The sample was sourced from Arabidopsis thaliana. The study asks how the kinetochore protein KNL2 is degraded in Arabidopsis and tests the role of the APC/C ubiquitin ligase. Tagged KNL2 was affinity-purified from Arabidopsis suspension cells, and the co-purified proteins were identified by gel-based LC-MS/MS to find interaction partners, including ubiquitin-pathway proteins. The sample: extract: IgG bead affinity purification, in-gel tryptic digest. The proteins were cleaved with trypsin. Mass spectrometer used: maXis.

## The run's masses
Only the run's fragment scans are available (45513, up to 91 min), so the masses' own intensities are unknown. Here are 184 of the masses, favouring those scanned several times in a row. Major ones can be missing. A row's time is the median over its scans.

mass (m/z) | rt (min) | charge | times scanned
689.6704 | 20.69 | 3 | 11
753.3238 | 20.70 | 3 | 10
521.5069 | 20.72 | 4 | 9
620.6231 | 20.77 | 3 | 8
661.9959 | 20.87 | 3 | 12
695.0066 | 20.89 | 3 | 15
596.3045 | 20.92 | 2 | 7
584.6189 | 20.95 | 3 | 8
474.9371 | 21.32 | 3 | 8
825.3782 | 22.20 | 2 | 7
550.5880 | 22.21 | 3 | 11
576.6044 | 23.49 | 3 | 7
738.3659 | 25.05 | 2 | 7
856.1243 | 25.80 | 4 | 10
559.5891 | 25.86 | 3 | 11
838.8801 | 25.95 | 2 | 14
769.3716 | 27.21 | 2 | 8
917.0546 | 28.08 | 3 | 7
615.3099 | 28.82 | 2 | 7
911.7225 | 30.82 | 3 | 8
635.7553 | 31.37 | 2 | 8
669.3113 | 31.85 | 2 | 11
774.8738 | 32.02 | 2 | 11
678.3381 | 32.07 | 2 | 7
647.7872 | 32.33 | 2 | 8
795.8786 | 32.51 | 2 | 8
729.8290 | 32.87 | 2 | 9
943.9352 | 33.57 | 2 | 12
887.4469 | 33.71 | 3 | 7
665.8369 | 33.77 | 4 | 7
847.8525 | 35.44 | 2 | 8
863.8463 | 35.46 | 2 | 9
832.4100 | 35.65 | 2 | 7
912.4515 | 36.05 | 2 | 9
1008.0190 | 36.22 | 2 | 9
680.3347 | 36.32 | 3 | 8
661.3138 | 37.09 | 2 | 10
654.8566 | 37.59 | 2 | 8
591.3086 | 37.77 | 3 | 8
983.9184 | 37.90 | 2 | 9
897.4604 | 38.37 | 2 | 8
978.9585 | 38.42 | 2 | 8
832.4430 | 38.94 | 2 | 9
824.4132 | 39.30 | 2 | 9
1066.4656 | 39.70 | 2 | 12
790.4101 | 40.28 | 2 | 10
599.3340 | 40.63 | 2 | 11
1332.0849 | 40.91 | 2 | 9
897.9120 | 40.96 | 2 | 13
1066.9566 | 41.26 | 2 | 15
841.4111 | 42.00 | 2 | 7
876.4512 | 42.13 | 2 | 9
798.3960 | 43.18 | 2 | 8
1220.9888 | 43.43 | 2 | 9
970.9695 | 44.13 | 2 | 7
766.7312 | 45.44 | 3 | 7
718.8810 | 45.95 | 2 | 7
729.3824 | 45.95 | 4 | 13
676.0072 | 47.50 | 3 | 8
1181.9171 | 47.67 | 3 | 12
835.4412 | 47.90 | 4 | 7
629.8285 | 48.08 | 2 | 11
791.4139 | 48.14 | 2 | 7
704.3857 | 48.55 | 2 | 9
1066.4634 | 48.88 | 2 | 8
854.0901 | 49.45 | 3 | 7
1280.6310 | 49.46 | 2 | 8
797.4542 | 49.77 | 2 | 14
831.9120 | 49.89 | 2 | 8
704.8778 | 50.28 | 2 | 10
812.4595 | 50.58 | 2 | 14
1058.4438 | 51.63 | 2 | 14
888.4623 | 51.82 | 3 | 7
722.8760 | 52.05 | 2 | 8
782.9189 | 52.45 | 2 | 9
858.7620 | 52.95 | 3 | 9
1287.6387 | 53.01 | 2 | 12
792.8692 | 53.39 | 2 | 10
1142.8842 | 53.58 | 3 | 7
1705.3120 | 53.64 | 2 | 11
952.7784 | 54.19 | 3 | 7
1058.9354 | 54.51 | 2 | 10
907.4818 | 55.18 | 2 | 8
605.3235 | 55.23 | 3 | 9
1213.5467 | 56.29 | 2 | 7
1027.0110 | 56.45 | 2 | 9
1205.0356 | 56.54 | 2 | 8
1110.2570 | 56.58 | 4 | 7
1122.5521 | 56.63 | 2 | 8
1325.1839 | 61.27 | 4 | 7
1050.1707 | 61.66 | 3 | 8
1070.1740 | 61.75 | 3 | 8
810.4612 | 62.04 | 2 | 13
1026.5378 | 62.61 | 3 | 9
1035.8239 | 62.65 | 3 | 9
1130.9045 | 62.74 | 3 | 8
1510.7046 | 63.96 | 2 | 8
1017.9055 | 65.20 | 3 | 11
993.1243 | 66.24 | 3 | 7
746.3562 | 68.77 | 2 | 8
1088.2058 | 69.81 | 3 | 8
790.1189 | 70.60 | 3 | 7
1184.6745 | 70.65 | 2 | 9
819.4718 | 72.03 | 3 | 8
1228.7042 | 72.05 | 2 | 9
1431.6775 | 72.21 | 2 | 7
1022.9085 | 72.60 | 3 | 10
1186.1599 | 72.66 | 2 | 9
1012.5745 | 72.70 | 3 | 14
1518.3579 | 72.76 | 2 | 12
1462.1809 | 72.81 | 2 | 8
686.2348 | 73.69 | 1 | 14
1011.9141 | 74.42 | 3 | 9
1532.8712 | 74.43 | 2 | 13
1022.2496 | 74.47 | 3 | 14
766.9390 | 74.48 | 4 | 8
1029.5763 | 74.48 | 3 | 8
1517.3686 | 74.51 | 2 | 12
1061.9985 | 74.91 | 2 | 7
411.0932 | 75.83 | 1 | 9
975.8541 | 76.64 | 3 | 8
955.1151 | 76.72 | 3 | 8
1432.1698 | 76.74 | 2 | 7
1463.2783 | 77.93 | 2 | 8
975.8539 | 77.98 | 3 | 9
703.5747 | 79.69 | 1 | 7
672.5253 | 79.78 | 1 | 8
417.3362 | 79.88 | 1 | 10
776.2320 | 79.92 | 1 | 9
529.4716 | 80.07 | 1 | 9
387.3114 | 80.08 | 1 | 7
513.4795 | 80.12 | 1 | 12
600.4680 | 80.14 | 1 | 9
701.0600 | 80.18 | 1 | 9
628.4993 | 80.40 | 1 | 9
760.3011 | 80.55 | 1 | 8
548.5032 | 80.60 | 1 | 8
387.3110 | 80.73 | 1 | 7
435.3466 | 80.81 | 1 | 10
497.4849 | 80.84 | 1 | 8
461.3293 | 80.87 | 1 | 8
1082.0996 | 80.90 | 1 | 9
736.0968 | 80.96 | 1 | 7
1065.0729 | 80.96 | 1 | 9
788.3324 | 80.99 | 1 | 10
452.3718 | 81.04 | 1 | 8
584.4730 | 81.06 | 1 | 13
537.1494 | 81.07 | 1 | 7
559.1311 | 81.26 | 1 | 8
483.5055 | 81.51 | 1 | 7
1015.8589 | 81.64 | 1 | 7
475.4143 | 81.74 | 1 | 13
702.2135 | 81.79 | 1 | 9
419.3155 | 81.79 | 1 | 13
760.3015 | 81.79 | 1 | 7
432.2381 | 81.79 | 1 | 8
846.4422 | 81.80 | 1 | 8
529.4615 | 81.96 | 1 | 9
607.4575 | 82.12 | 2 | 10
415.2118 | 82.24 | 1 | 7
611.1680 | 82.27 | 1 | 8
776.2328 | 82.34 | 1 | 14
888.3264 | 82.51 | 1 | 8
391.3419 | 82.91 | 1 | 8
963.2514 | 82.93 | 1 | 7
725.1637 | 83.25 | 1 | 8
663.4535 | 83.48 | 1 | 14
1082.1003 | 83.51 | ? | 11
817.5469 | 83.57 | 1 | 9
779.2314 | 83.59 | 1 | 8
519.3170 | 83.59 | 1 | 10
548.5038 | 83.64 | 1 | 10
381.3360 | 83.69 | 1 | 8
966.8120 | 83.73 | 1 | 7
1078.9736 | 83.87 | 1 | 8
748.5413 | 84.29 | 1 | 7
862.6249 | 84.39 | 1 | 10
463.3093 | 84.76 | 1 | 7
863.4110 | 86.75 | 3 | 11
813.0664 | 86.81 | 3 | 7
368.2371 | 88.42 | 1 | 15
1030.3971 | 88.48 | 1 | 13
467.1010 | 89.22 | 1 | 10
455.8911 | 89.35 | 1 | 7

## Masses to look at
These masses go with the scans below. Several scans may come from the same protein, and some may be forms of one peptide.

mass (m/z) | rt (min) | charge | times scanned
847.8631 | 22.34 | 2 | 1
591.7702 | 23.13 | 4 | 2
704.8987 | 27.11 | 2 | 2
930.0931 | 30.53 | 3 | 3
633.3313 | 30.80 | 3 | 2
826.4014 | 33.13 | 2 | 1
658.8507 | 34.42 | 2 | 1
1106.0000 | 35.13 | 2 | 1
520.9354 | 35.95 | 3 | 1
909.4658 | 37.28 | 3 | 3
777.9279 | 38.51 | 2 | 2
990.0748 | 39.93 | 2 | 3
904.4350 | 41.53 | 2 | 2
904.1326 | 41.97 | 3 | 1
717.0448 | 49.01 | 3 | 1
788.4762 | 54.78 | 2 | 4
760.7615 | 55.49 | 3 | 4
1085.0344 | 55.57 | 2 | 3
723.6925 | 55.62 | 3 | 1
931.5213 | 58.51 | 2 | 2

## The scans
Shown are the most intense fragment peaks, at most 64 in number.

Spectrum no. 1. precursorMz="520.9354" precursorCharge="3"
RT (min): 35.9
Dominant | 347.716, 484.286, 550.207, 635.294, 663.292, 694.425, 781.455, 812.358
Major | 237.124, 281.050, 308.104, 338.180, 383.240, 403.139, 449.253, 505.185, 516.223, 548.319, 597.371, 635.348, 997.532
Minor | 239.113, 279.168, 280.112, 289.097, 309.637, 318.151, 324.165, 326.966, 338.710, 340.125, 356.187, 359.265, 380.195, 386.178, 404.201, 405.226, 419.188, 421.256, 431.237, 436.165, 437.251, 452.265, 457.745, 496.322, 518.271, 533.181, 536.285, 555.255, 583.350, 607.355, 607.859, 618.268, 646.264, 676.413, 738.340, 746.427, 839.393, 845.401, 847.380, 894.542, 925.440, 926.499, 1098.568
First choice: TYTPTADDISHVLK (fairly high, 90%)
From: Carbon catabolite repressor protein 4 homolog 2 (CCR4-2, Q9M2F8)
Assignments: y3 359.265 | y4 496.322 | y5 583.350 | y8 926.499 | y9 997.532 | y10 1098.568 | b6 635.294 | a2 237.124
Probably co-isolated: FC(cam)QNILSPLTHVK, charge 3, m/z 519.61; its peaks: b2 308.104 | y3 383.240 | b3 436.165 | y4 484.286 | b4 550.207 | y5 597.371 | b5 663.292 | y6 694.425 | y7 781.455 | y8 894.542

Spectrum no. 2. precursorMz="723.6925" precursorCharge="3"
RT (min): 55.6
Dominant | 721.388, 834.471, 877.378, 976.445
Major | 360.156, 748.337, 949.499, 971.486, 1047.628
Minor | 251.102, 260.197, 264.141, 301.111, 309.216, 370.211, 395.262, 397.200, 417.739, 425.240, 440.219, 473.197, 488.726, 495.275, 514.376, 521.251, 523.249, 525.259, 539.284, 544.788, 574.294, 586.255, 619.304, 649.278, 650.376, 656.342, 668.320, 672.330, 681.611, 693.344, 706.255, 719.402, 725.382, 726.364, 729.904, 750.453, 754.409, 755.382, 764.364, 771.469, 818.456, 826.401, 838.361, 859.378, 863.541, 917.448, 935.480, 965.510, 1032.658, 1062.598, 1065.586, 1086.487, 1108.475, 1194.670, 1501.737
First choice: DIPVNEPIAIMVEEEDDIK (high, 99%)
From: Dihydrolipoyllysine-residue acetyltransferase component 1 of pyruvate dehydrogenase complex, mitochondrial (LTA3, Q0WQF7)
Assignments: y2 260.197 | y6 748.337 | y7 877.378 | y8 976.445 | y8++ 488.726 | y13 1501.737 | b4 425.240 | b5 539.284 | b6 668.320 | b9 949.499 | b10 1062.598 | y7-H2O 859.378 | internal MVE 360.156 | internal PIAI 395.262

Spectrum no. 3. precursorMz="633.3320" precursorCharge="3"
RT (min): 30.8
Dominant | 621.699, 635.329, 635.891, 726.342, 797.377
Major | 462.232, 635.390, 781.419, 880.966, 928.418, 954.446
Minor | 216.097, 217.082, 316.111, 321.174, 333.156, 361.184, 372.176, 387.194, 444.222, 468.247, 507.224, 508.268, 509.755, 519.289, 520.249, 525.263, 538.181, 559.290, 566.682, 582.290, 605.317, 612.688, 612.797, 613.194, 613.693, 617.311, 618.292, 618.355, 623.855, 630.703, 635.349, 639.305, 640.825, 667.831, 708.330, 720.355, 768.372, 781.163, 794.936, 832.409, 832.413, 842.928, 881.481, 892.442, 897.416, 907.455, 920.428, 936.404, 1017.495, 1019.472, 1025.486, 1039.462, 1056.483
First choice: HGDIRPENVVYVTSGVR (fairly high, 90%)
From: Protein kinase superfamily protein (AN1_LOCUS10583, A0A654F213)
Assignments: y5 519.289 | y6 618.355 | y7 781.419 | y14++ 794.936 | y16++ 880.966 | b9++ 509.755 | b10++ 559.290 | b11++ 640.825

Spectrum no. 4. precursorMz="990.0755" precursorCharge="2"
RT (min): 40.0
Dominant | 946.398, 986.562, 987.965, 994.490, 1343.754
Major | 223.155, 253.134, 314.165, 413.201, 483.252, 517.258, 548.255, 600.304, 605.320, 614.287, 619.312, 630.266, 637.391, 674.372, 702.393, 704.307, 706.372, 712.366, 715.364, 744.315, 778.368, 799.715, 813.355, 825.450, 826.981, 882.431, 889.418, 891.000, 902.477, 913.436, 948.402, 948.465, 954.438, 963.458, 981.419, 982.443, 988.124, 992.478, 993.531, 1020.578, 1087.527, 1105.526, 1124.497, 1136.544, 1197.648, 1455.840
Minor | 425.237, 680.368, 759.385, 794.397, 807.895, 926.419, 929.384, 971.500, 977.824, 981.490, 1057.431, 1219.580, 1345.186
First choice: VVEPVIGLDGIEKPSVVTK (low, 60%)
From: Dihydrolipoyllysine-residue acetyltransferase component 1 of pyruvate dehydrogenase complex, mitochondrial (LTA3, Q0WQF7), if the peptide is right
Assignments: y14 1455.840 | y17++ 891.000 | b4 425.237 | b6 637.391

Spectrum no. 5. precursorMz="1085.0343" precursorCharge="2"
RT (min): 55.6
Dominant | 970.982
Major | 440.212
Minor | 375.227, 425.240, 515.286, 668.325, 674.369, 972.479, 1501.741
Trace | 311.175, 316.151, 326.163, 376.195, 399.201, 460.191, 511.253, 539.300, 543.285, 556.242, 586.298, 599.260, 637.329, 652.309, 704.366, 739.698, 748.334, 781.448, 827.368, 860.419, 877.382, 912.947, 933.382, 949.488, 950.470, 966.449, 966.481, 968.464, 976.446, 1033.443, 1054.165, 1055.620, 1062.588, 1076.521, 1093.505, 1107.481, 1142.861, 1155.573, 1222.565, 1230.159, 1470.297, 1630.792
The same neutral mass as scan 2, in a different charge state and at about the same time. The peaks in common include scan 2's b4, b6, b9, b10, y6, y7, y8 and y13.
First choice: DIPVNEPIAIMVEEEDDIK (high, 99%)
From: Dihydrolipoyllysine-residue acetyltransferase component 1 of pyruvate dehydrogenase complex, mitochondrial (LTA3, Q0WQF7)
Assignments: y3 375.227 | y6 748.334 | y7 877.382 | y8 976.446 | y9 1107.481 | y13 1501.741 | y14 1630.792 | y17++ 970.982 | b4 425.240 | b6 668.325 | b9 949.488 | b10 1062.588 | precursor-NH3++ 1076.521 | internal PVNE 440.212

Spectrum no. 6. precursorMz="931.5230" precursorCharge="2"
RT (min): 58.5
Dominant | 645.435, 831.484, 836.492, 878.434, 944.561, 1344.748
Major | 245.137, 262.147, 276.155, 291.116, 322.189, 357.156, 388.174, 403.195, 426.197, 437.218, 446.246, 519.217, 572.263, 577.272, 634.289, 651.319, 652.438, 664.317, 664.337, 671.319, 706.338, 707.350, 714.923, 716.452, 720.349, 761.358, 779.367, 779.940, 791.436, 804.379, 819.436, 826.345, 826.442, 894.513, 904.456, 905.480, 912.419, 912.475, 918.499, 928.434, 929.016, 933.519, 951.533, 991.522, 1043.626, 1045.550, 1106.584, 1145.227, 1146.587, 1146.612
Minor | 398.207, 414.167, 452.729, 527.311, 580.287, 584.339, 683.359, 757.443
First choice: LYLQSDVVLDPLLAFR (fairly high, 85%)
From: Dihydrolipoyllysine-residue acetyltransferase component 1 of pyruvate dehydrogenase complex, mitochondrial (LTA3, Q0WQF7)
Assignments: y2 322.189 | y6 716.452 | y7 831.484 | y8 944.561 | y9 1043.626 | y12 1344.748 | b6 720.349 | b7 819.436 | b8 918.499 | b10 1146.612 | a7 791.436

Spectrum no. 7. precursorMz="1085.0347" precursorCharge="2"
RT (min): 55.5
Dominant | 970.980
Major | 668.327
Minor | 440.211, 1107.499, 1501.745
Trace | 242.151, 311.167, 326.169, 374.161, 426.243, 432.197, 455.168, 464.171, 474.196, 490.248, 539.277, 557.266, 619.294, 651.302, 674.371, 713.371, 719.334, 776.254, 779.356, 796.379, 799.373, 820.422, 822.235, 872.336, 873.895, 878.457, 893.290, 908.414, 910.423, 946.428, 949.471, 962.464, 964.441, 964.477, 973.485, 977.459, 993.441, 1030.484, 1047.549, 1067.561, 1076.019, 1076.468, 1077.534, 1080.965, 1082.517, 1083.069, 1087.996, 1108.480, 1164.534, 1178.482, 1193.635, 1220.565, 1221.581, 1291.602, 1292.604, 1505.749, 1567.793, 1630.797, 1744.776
The same precursor as scan 5 and at about the same time. Shared peaks include scan 5's b6, y9, y13, y14 and y17++.
First choice: DIPVNEPIAIMVEEEDDIK (high, 99%)
From: Dihydrolipoyllysine-residue acetyltransferase component 1 of pyruvate dehydrogenase complex, mitochondrial (LTA3, Q0WQF7)
Assignments: y4 490.248 | y5 619.294 | y9 1107.499 | y10 1220.565 | y11 1291.602 | y13 1501.745 | y14 1630.797 | y17++ 970.980 | b3 326.169 | b5 539.277 | b6 668.327 | b8 878.457 | b11 1193.635 | y17-NH3++ 962.464 | b6-NH3 651.302 | precursor-H2O++ 1076.019 | internal PVNE 440.211 | y11 isotope 1292.604

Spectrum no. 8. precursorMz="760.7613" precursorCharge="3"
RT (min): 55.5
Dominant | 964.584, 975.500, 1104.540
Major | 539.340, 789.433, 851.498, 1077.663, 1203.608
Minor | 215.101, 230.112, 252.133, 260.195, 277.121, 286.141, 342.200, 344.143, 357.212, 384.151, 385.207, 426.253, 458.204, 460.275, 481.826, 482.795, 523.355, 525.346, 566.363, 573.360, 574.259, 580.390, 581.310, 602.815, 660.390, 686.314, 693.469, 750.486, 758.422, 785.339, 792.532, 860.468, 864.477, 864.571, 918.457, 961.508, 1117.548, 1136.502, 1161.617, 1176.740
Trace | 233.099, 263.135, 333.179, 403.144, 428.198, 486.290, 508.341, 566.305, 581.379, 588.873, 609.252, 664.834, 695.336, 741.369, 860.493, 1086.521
First choice: DVAVGKPIALIVEDAESIEAIK (high, 99%)
From: Dihydrolipoyllysine-residue acetyltransferase component 1 of pyruvate dehydrogenase complex, mitochondrial (LTA3, Q0WQF7)
Assignments: y2 260.195 | y4 460.275 | y5 573.360 | y6 660.390 | y7 789.433 | y8 860.468 | y9 975.500 | y10 1104.540 | y11 1203.608 | b2 215.101 | b3 286.141 | b4 385.207 | b9 851.498 | b9++ 426.253 | b10 964.584 | b10++ 482.795 | b11 1077.663 | b11++ 539.340 | b12 1176.740 | b12++ 588.873 | y10-H2O 1086.521 | a4 357.212 | internal IVE 342.200 | internal VED 344.143 | internal DAES 403.144

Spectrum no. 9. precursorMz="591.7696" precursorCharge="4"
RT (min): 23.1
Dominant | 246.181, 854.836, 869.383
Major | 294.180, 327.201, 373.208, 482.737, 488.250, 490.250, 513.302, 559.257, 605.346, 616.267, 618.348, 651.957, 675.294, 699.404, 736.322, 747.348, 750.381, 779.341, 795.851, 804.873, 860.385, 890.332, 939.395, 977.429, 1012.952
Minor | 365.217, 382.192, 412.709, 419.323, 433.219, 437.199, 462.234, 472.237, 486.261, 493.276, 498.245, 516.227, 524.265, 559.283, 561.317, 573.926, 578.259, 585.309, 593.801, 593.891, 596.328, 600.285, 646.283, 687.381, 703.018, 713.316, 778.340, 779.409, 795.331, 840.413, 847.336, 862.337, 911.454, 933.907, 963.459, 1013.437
First choice: EPLASEEDGTKDESEEKEDVK (high, 99%)
From: Proline-rich spliceosome-associated (PSP) family protein (At4g21660, A0A1P8B4Y6)
Assignments: y2 246.181 | y4 490.250 | y5 618.348 | y8 963.459 | y13++ 747.348 | y14++ 804.873 | y15++ 869.383 | y16++ 933.907 | y17++ 977.429 | y17+++ 651.957 | y18++ 1012.952 | y19+++ 713.316 | y4-H2O 472.237 | y14-H2O++ 795.851 | y15-H2O++ 860.385 | internal EEKE 516.227

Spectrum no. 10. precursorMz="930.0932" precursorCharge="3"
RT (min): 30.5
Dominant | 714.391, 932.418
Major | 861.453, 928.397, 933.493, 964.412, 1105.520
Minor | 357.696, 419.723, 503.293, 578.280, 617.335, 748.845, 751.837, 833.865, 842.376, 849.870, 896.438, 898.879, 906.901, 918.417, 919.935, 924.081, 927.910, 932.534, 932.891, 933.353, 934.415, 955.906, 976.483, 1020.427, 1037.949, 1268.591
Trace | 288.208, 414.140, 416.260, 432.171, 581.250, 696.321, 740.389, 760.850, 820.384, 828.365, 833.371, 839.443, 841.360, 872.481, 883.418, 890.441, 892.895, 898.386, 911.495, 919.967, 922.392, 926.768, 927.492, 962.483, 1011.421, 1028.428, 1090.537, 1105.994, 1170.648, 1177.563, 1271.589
First choice: SSSTSKPSVTQSDNNYEDFPNSQIR (high, 99%)
From: Dihydrolipoyllysine-residue acetyltransferase component 1 of pyruvate dehydrogenase complex, mitochondrial (LTA3, Q0WQF7)
Assignments: y2 288.208 | y3 416.260 | y4 503.293 | y5 617.335 | y6 714.391 | y6++ 357.696 | y7 861.453 | y8 976.483 | y9 1105.520 | y10 1268.591 | y12++ 748.845 | y14++ 849.870 | y19++ 1105.994 | b6 578.280 | b10 962.483 | b11 1090.537 | b12 1177.563 | b15++ 760.850 | b16++ 842.376 | b17++ 906.901 | b18++ 964.412 | b19++ 1037.949 | y14-NH3++ 841.360 | b5-H2O 432.171 | b15-H2O++ 751.837 | b16-H2O++ 833.371 | b16-NH3++ 833.865 | b17-NH3++ 898.386 | b18-NH3++ 955.906 | precursor-H2O+++ 924.081

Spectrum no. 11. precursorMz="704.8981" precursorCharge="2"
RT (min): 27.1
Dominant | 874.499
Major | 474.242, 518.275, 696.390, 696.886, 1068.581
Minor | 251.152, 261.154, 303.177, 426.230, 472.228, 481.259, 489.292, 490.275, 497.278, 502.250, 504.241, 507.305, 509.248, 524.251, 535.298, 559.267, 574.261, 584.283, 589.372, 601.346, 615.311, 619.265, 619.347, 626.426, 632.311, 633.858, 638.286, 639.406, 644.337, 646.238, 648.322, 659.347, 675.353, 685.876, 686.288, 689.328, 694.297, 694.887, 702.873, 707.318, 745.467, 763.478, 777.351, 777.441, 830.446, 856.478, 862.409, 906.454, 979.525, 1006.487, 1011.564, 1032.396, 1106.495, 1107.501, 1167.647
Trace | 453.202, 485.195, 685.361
First choice: QIVGHPSTILTSR (high, 99%)
From: Carbon catabolite repressor protein 4 homolog 2 (CCR4-2, Q9M2F8)
Assignments: y5 589.372 | y7 777.441 | y8 874.499 | y9 1011.564 | y10 1068.581 | y11 1167.647 | b5 535.298 | y8-H2O 856.478 | y9-H2O++ 497.278 | b5-NH3 518.275 | a5 507.305 | precursor-NH3++ 696.390 | precursor-NH3++ isotope 696.886

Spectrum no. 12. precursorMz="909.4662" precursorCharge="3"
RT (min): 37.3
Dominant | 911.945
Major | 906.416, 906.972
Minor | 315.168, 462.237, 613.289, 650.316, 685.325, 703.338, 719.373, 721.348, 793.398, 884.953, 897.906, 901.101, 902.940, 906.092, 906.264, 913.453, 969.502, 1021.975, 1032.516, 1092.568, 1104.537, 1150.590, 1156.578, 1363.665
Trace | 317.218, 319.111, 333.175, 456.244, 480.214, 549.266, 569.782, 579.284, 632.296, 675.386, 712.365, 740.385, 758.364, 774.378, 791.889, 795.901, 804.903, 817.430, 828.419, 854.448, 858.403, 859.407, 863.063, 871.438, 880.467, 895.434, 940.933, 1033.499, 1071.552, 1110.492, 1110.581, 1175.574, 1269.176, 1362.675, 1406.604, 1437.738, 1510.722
First choice: SSTGPISQTVLAM(ox)PALSPTMSHGNVVK (fairly high, 90%)
From: Dihydrolipoyllysine-residue acetyltransferase component 1 of pyruvate dehydrogenase complex, mitochondrial (LTA3, Q0WQF7)
Assignments: y8 871.438 | y11 1156.578 | y14 1437.738 | y14++ 719.373 | y16++ 828.419 | y17++ 884.953 | y21++ 1092.568 | b8 758.364 | b9 859.407 | b11 1071.552 | y11-H2O++ 569.782

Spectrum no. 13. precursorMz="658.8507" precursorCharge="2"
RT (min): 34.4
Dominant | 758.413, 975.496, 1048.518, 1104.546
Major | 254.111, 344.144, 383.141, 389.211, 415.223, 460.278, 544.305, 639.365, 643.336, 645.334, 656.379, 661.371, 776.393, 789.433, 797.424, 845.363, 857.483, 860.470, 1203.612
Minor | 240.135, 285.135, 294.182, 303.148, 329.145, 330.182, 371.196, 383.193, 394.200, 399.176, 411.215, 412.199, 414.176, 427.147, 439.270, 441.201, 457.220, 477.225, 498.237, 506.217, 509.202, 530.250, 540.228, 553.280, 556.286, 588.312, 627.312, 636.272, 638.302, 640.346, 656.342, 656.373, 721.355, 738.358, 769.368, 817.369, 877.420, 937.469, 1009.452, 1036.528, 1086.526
Relative to scan 8, this peptide measures about 963.58 Da lighter. Shared peaks include that scan's y4, y7, y8, y9, y10 and y11.
First choice: IVEDAESIEAIK (high, 99%)
From: Dihydrolipoyllysine-residue acetyltransferase component 1 of pyruvate dehydrogenase complex, mitochondrial (LTA3, Q0WQF7)
Assignments: y4 460.278 | y7 789.433 | y8 860.470 | y9 975.496 | y10 1104.546 | y11 1203.612 | b4 457.220 | y10-H2O 1086.526 | internal VED 344.144

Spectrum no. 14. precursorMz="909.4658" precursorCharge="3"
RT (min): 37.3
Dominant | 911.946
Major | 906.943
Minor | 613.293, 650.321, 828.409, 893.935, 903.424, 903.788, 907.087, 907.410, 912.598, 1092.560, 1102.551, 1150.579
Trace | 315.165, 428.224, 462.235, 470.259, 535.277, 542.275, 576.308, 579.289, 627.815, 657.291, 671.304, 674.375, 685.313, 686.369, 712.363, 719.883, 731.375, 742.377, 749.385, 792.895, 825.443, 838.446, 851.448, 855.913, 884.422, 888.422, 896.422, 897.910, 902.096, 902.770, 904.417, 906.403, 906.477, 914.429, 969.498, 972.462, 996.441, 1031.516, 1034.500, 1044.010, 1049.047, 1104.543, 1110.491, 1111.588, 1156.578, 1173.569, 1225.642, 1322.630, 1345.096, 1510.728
The same precursor as scan 12 and at about the same time. Shared peaks include scan 12's y11, y16++ and y21++.
First choice: SSTGPISQTVLAM(ox)PALSPTMSHGNVVK (low, 60%)
From: Dihydrolipoyllysine-residue acetyltransferase component 1 of pyruvate dehydrogenase complex, mitochondrial (LTA3, Q0WQF7), if the peptide is right
Assignments: y10++ 535.277 | y11 1156.578 | y15++ 792.895 | y16++ 828.409 | y20++ 1049.047 | y21++ 1092.560 | y25+++ 851.448 | b13-CH4SO 1225.642 | precursor-NH3+++ 903.788

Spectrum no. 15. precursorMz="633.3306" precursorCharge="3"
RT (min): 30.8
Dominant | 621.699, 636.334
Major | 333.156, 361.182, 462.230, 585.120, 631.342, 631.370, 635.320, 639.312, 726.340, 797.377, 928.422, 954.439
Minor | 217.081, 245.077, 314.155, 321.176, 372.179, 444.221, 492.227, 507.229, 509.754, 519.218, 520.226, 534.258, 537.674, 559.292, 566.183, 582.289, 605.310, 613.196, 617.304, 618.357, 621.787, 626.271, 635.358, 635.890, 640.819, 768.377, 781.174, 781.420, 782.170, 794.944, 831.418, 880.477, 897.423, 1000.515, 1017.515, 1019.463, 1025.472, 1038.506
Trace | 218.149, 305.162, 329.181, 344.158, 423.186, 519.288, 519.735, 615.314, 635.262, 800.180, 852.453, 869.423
The same precursor as scan 3 and at about the same time. The peaks in common include scan 3's b9++, b10++, b11++, y5, y6, y7 and y14++.
First choice: HGDIRPENVVYVTSGVR (fairly high, 90%)
From: Protein kinase superfamily protein (AN1_LOCUS10583, A0A654F213)
Assignments: y5 519.288 | y6 618.357 | y7 781.420 | y8 880.477 | y14++ 794.944 | y15++ 852.453 | b9++ 509.754 | b10++ 559.292 | b11++ 640.819

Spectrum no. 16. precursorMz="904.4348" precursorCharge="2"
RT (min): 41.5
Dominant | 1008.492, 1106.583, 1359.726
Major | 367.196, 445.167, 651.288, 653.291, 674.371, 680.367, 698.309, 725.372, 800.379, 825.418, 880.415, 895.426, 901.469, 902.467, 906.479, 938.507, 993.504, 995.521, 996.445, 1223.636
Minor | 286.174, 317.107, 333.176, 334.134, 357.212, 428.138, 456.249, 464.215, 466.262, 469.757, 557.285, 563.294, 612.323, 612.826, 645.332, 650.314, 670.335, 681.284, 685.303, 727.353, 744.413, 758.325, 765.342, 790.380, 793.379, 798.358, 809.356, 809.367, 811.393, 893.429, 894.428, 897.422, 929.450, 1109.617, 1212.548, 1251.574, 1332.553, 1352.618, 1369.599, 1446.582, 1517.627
First choice: IDLNTNEPLFTNC(cam)TR (high, 99%)
From: Carbon catabolite repressor protein 4 homolog 2 (CCR4-2, Q9M2F8)
Assignments: y5 651.288 | y6 798.358 | y8 1008.492 | y10 1251.574 | y11 1352.618 | y13++ 790.380 | b4 456.249 | b5 557.285 | b7 800.379 | b8 897.422 | y7-H2O 893.429 | y7-NH3 894.428 | b8-NH3 880.415 | b9-NH3 993.504 | precursor-H2O++ 895.426

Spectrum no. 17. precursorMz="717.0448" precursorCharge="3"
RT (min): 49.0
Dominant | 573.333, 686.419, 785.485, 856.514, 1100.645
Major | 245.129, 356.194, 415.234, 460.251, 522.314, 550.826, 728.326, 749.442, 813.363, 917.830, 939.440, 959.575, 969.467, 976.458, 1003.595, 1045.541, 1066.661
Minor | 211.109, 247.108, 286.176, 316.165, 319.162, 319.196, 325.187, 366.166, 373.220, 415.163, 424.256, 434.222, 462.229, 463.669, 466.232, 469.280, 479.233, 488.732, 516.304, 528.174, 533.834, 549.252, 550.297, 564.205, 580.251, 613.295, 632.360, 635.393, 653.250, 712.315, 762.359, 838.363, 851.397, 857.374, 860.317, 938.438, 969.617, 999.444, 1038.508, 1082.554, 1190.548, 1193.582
First choice: VDPMHPDLAVDPLNILRPH (fairly high, 85%)
From: Carbon catabolite repressor protein 4 homolog 2 (CCR4-2, Q9M2F8)
Assignments: y4 522.314 | y5 635.393 | y6 749.442 | y8 959.575 | b5 580.251 | b9 976.458 | b9++ 488.732 | b11 1190.548

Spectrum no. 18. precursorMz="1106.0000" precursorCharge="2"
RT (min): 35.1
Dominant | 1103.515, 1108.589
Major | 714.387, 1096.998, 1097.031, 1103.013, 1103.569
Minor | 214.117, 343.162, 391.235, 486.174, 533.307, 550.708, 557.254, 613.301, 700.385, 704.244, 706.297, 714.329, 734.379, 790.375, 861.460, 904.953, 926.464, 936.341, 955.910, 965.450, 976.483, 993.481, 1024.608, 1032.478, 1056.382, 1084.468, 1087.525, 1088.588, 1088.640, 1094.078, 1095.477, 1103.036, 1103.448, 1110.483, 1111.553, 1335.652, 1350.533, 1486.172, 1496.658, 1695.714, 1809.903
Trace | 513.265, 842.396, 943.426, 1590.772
Relative to scan 10, this peptide measures about 577.27 Da lighter. The peaks in common include that scan's y6, y7 and y8. Moved by the same mass: scan 10's b11 to 513.265 (b5 here).
First choice: PSVTQSDNNYEDFPNSQIR (fairly high, 90%)
From: Dihydrolipoyllysine-residue acetyltransferase component 1 of pyruvate dehydrogenase complex, mitochondrial (LTA3, Q0WQF7)
Assignments: y6 714.387 | y7 861.460 | y8 976.483 | y12 1496.658 | b5 513.265 | b9 943.426 | b12 1350.533 | y9-H2O 1087.525 | y16-NH3++ 955.910 | precursor-H2O++ 1096.998

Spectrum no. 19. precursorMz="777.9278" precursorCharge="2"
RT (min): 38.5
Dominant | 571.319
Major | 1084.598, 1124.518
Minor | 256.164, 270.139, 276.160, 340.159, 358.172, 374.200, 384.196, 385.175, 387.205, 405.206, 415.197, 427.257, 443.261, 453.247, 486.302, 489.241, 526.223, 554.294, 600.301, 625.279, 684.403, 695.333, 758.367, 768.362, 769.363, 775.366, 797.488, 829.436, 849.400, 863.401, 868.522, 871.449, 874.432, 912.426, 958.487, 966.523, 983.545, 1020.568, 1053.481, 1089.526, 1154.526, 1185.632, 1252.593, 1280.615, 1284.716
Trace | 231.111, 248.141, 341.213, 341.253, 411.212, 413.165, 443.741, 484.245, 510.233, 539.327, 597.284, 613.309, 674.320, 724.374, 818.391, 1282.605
First choice: AAQSLTDALIPQAQK (high, 99%)
From: Carbon catabolite repressor protein 4 homolog 2 (CCR4-2, Q9M2F8)
Assignments: y5 571.319 | y6 684.403 | y7 797.488 | y8 868.522 | y9 983.545 | y10 1084.598 | y12 1284.716 | b4 358.172 | b8 758.367 | b9 871.449 | b4-H2O 340.159 | b5-H2O 453.247 | b6-H2O 554.294 | b10-H2O 966.523

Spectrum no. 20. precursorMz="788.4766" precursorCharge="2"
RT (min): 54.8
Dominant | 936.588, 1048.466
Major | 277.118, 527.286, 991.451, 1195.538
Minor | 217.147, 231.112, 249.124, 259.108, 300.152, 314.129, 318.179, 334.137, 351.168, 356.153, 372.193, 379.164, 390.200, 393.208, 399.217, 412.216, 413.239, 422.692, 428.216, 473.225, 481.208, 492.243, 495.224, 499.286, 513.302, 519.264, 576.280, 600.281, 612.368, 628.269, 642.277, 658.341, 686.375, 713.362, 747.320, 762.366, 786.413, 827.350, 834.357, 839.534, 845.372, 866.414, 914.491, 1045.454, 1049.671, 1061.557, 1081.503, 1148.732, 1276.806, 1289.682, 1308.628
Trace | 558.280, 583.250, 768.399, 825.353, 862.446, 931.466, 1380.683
First choice: AVEAGVIPPLVELLR (fairly high, 90%)
From: hypothetical protein (AXX17_At5g09830, A0A384KEF9)
Assignments: y7 839.534 | y8 936.588 | y9 1049.671 | y10 1148.732 | y12 1276.806 | b3 300.152 | b5 428.216 | b6 527.286 | y4-NH3 513.302 | y5-NH3 612.368 | a6 499.286

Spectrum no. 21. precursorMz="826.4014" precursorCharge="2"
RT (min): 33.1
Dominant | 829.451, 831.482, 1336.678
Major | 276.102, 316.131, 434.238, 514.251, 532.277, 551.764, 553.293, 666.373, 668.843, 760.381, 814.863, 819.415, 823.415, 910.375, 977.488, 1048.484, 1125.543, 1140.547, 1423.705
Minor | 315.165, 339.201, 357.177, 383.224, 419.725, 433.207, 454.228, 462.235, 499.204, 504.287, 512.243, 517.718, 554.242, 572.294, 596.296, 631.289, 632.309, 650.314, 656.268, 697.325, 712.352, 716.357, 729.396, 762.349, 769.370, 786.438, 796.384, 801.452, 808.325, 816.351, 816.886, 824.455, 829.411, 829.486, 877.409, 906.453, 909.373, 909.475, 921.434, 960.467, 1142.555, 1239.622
First choice: MPSPVYASSSNALEAK (fairly high, 90%)
From: Protein kinase superfamily protein (AN1_LOCUS10583, A0A654F213)
Assignments: y8 819.415 | y9 906.453 | y10 977.488 | y11 1140.547 | y12 1239.622 | y13 1336.678 | y13++ 668.843 | y14 1423.705 | y14++ 712.352 | b3 316.131 | y10-NH3 960.467

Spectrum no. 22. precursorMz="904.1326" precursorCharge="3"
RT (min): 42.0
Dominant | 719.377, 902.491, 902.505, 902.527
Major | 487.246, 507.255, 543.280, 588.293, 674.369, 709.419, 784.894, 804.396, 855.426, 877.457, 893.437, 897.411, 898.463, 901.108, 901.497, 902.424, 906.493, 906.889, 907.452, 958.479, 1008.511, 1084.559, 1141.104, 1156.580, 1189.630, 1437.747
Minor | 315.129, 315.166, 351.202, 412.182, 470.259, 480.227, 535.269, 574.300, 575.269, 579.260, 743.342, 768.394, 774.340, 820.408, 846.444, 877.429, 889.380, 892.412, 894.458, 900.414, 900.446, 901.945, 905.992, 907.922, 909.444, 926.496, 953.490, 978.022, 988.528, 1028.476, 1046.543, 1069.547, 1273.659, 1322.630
Against scan 12, the neutral mass is about 16.00 Da lighter. Shared peaks include scan 12's y11, y14 and y14++. Shifted by that mass, divided by the ion's charge: that scan's y16++ to 820.408, y21++ to 1084.559.
First choice: SSTGPISQTVLAMPALSPTMSHGNVVK (fairly high, 90%)
From: Dihydrolipoyllysine-residue acetyltransferase component 1 of pyruvate dehydrogenase complex, mitochondrial (LTA3, Q0WQF7)
Assignments: y10 1069.547 | y10++ 535.269 | y11 1156.580 | y14 1437.747 | y14++ 719.377 | y15++ 784.894 | y16++ 820.408 | y18++ 926.496 | y21++ 1084.559 | y22++ 1141.104 | y23++ 1189.630 | b6 543.280 | b10 958.479 | b13 1273.659 | b4-H2O 315.129 | b5-H2O 412.182 | precursor-NH3+++ 898.463

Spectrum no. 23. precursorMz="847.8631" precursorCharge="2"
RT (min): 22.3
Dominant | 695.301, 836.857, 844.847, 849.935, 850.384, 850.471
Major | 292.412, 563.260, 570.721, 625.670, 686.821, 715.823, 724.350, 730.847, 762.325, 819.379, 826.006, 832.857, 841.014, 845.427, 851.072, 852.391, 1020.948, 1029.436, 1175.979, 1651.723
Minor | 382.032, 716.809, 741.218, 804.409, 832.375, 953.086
First choice: no reliable match

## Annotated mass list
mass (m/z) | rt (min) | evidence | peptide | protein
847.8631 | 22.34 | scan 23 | unlabelled | -
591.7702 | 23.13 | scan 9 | EPLASEEDGTKDESEEKEDVK | Proline-rich spliceosome-associated (PSP) family protein (A0A1P8B4Y6)
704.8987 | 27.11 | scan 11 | QIVGHPSTILTSR | CCR4-2
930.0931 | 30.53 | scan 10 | SSSTSKPSVTQSDNNYEDFPNSQIR | LTA3
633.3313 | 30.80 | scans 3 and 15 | HGDIRPENVVYVTSGVR | Protein kinase superfamily protein (A0A654F213)
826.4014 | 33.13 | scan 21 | MPSPVYASSSNALEAK | Protein kinase superfamily protein (A0A654F213)
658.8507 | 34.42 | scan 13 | IVEDAESIEAIK | LTA3
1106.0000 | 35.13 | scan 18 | PSVTQSDNNYEDFPNSQIR | LTA3
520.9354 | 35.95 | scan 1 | TYTPTADDISHVLK | CCR4-2
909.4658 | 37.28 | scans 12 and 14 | SSTGPISQTVLAM(ox)PALSPTMSHGNVVK | LTA3
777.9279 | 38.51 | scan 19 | AAQSLTDALIPQAQK | CCR4-2
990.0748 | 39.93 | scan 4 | VVEPVIGLDGIEKPSVVTK (uncertain) | LTA3, if the peptide is right
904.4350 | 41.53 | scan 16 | IDLNTNEPLFTNC(cam)TR | CCR4-2
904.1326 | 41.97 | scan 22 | SSTGPISQTVLAMPALSPTMSHGNVVK | LTA3
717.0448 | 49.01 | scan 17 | VDPMHPDLAVDPLNILRPH | CCR4-2
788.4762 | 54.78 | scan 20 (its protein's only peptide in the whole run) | AVEAGVIPPLVELLR | hypothetical protein (A0A384KEF9) (rests on one peptide)
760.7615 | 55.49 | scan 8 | DVAVGKPIALIVEDAESIEAIK | LTA3
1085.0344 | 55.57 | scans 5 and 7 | DIPVNEPIAIMVEEEDDIK | LTA3
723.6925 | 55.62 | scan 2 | DIPVNEPIAIMVEEEDDIK | LTA3
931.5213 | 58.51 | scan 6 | LYLQSDVVLDPLLAFR | LTA3

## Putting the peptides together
- Scans 1, 11, 16, 17 and 19: 5 peptides of Carbon catabolite repressor protein 4 homolog 2 (CCR4-2, Q9M2F8). These scans cover residues 178-191, 203-215, 365-379, 477-495 and 528-542 of its 603 residues.
- Scans 2, 5, 6, 7, 8, 10, 12, 13, 18 and 22: 7 peptides of Dihydrolipoyllysine-residue acetyltransferase component 1 of pyruvate dehydrogenase complex, mitochondrial (LTA3, Q0WQF7). These scans cover residues 78-104, 150-168, 277-298, 392-416 and 433-448 of its 637 residues. Scans 4 and 14 may belong here too.
- Scans 3, 15 and 21: 2 peptides of Protein kinase superfamily protein (AN1_LOCUS10583, A0A654F213). These scans cover residues 93-108 and 550-566 of its 698 residues.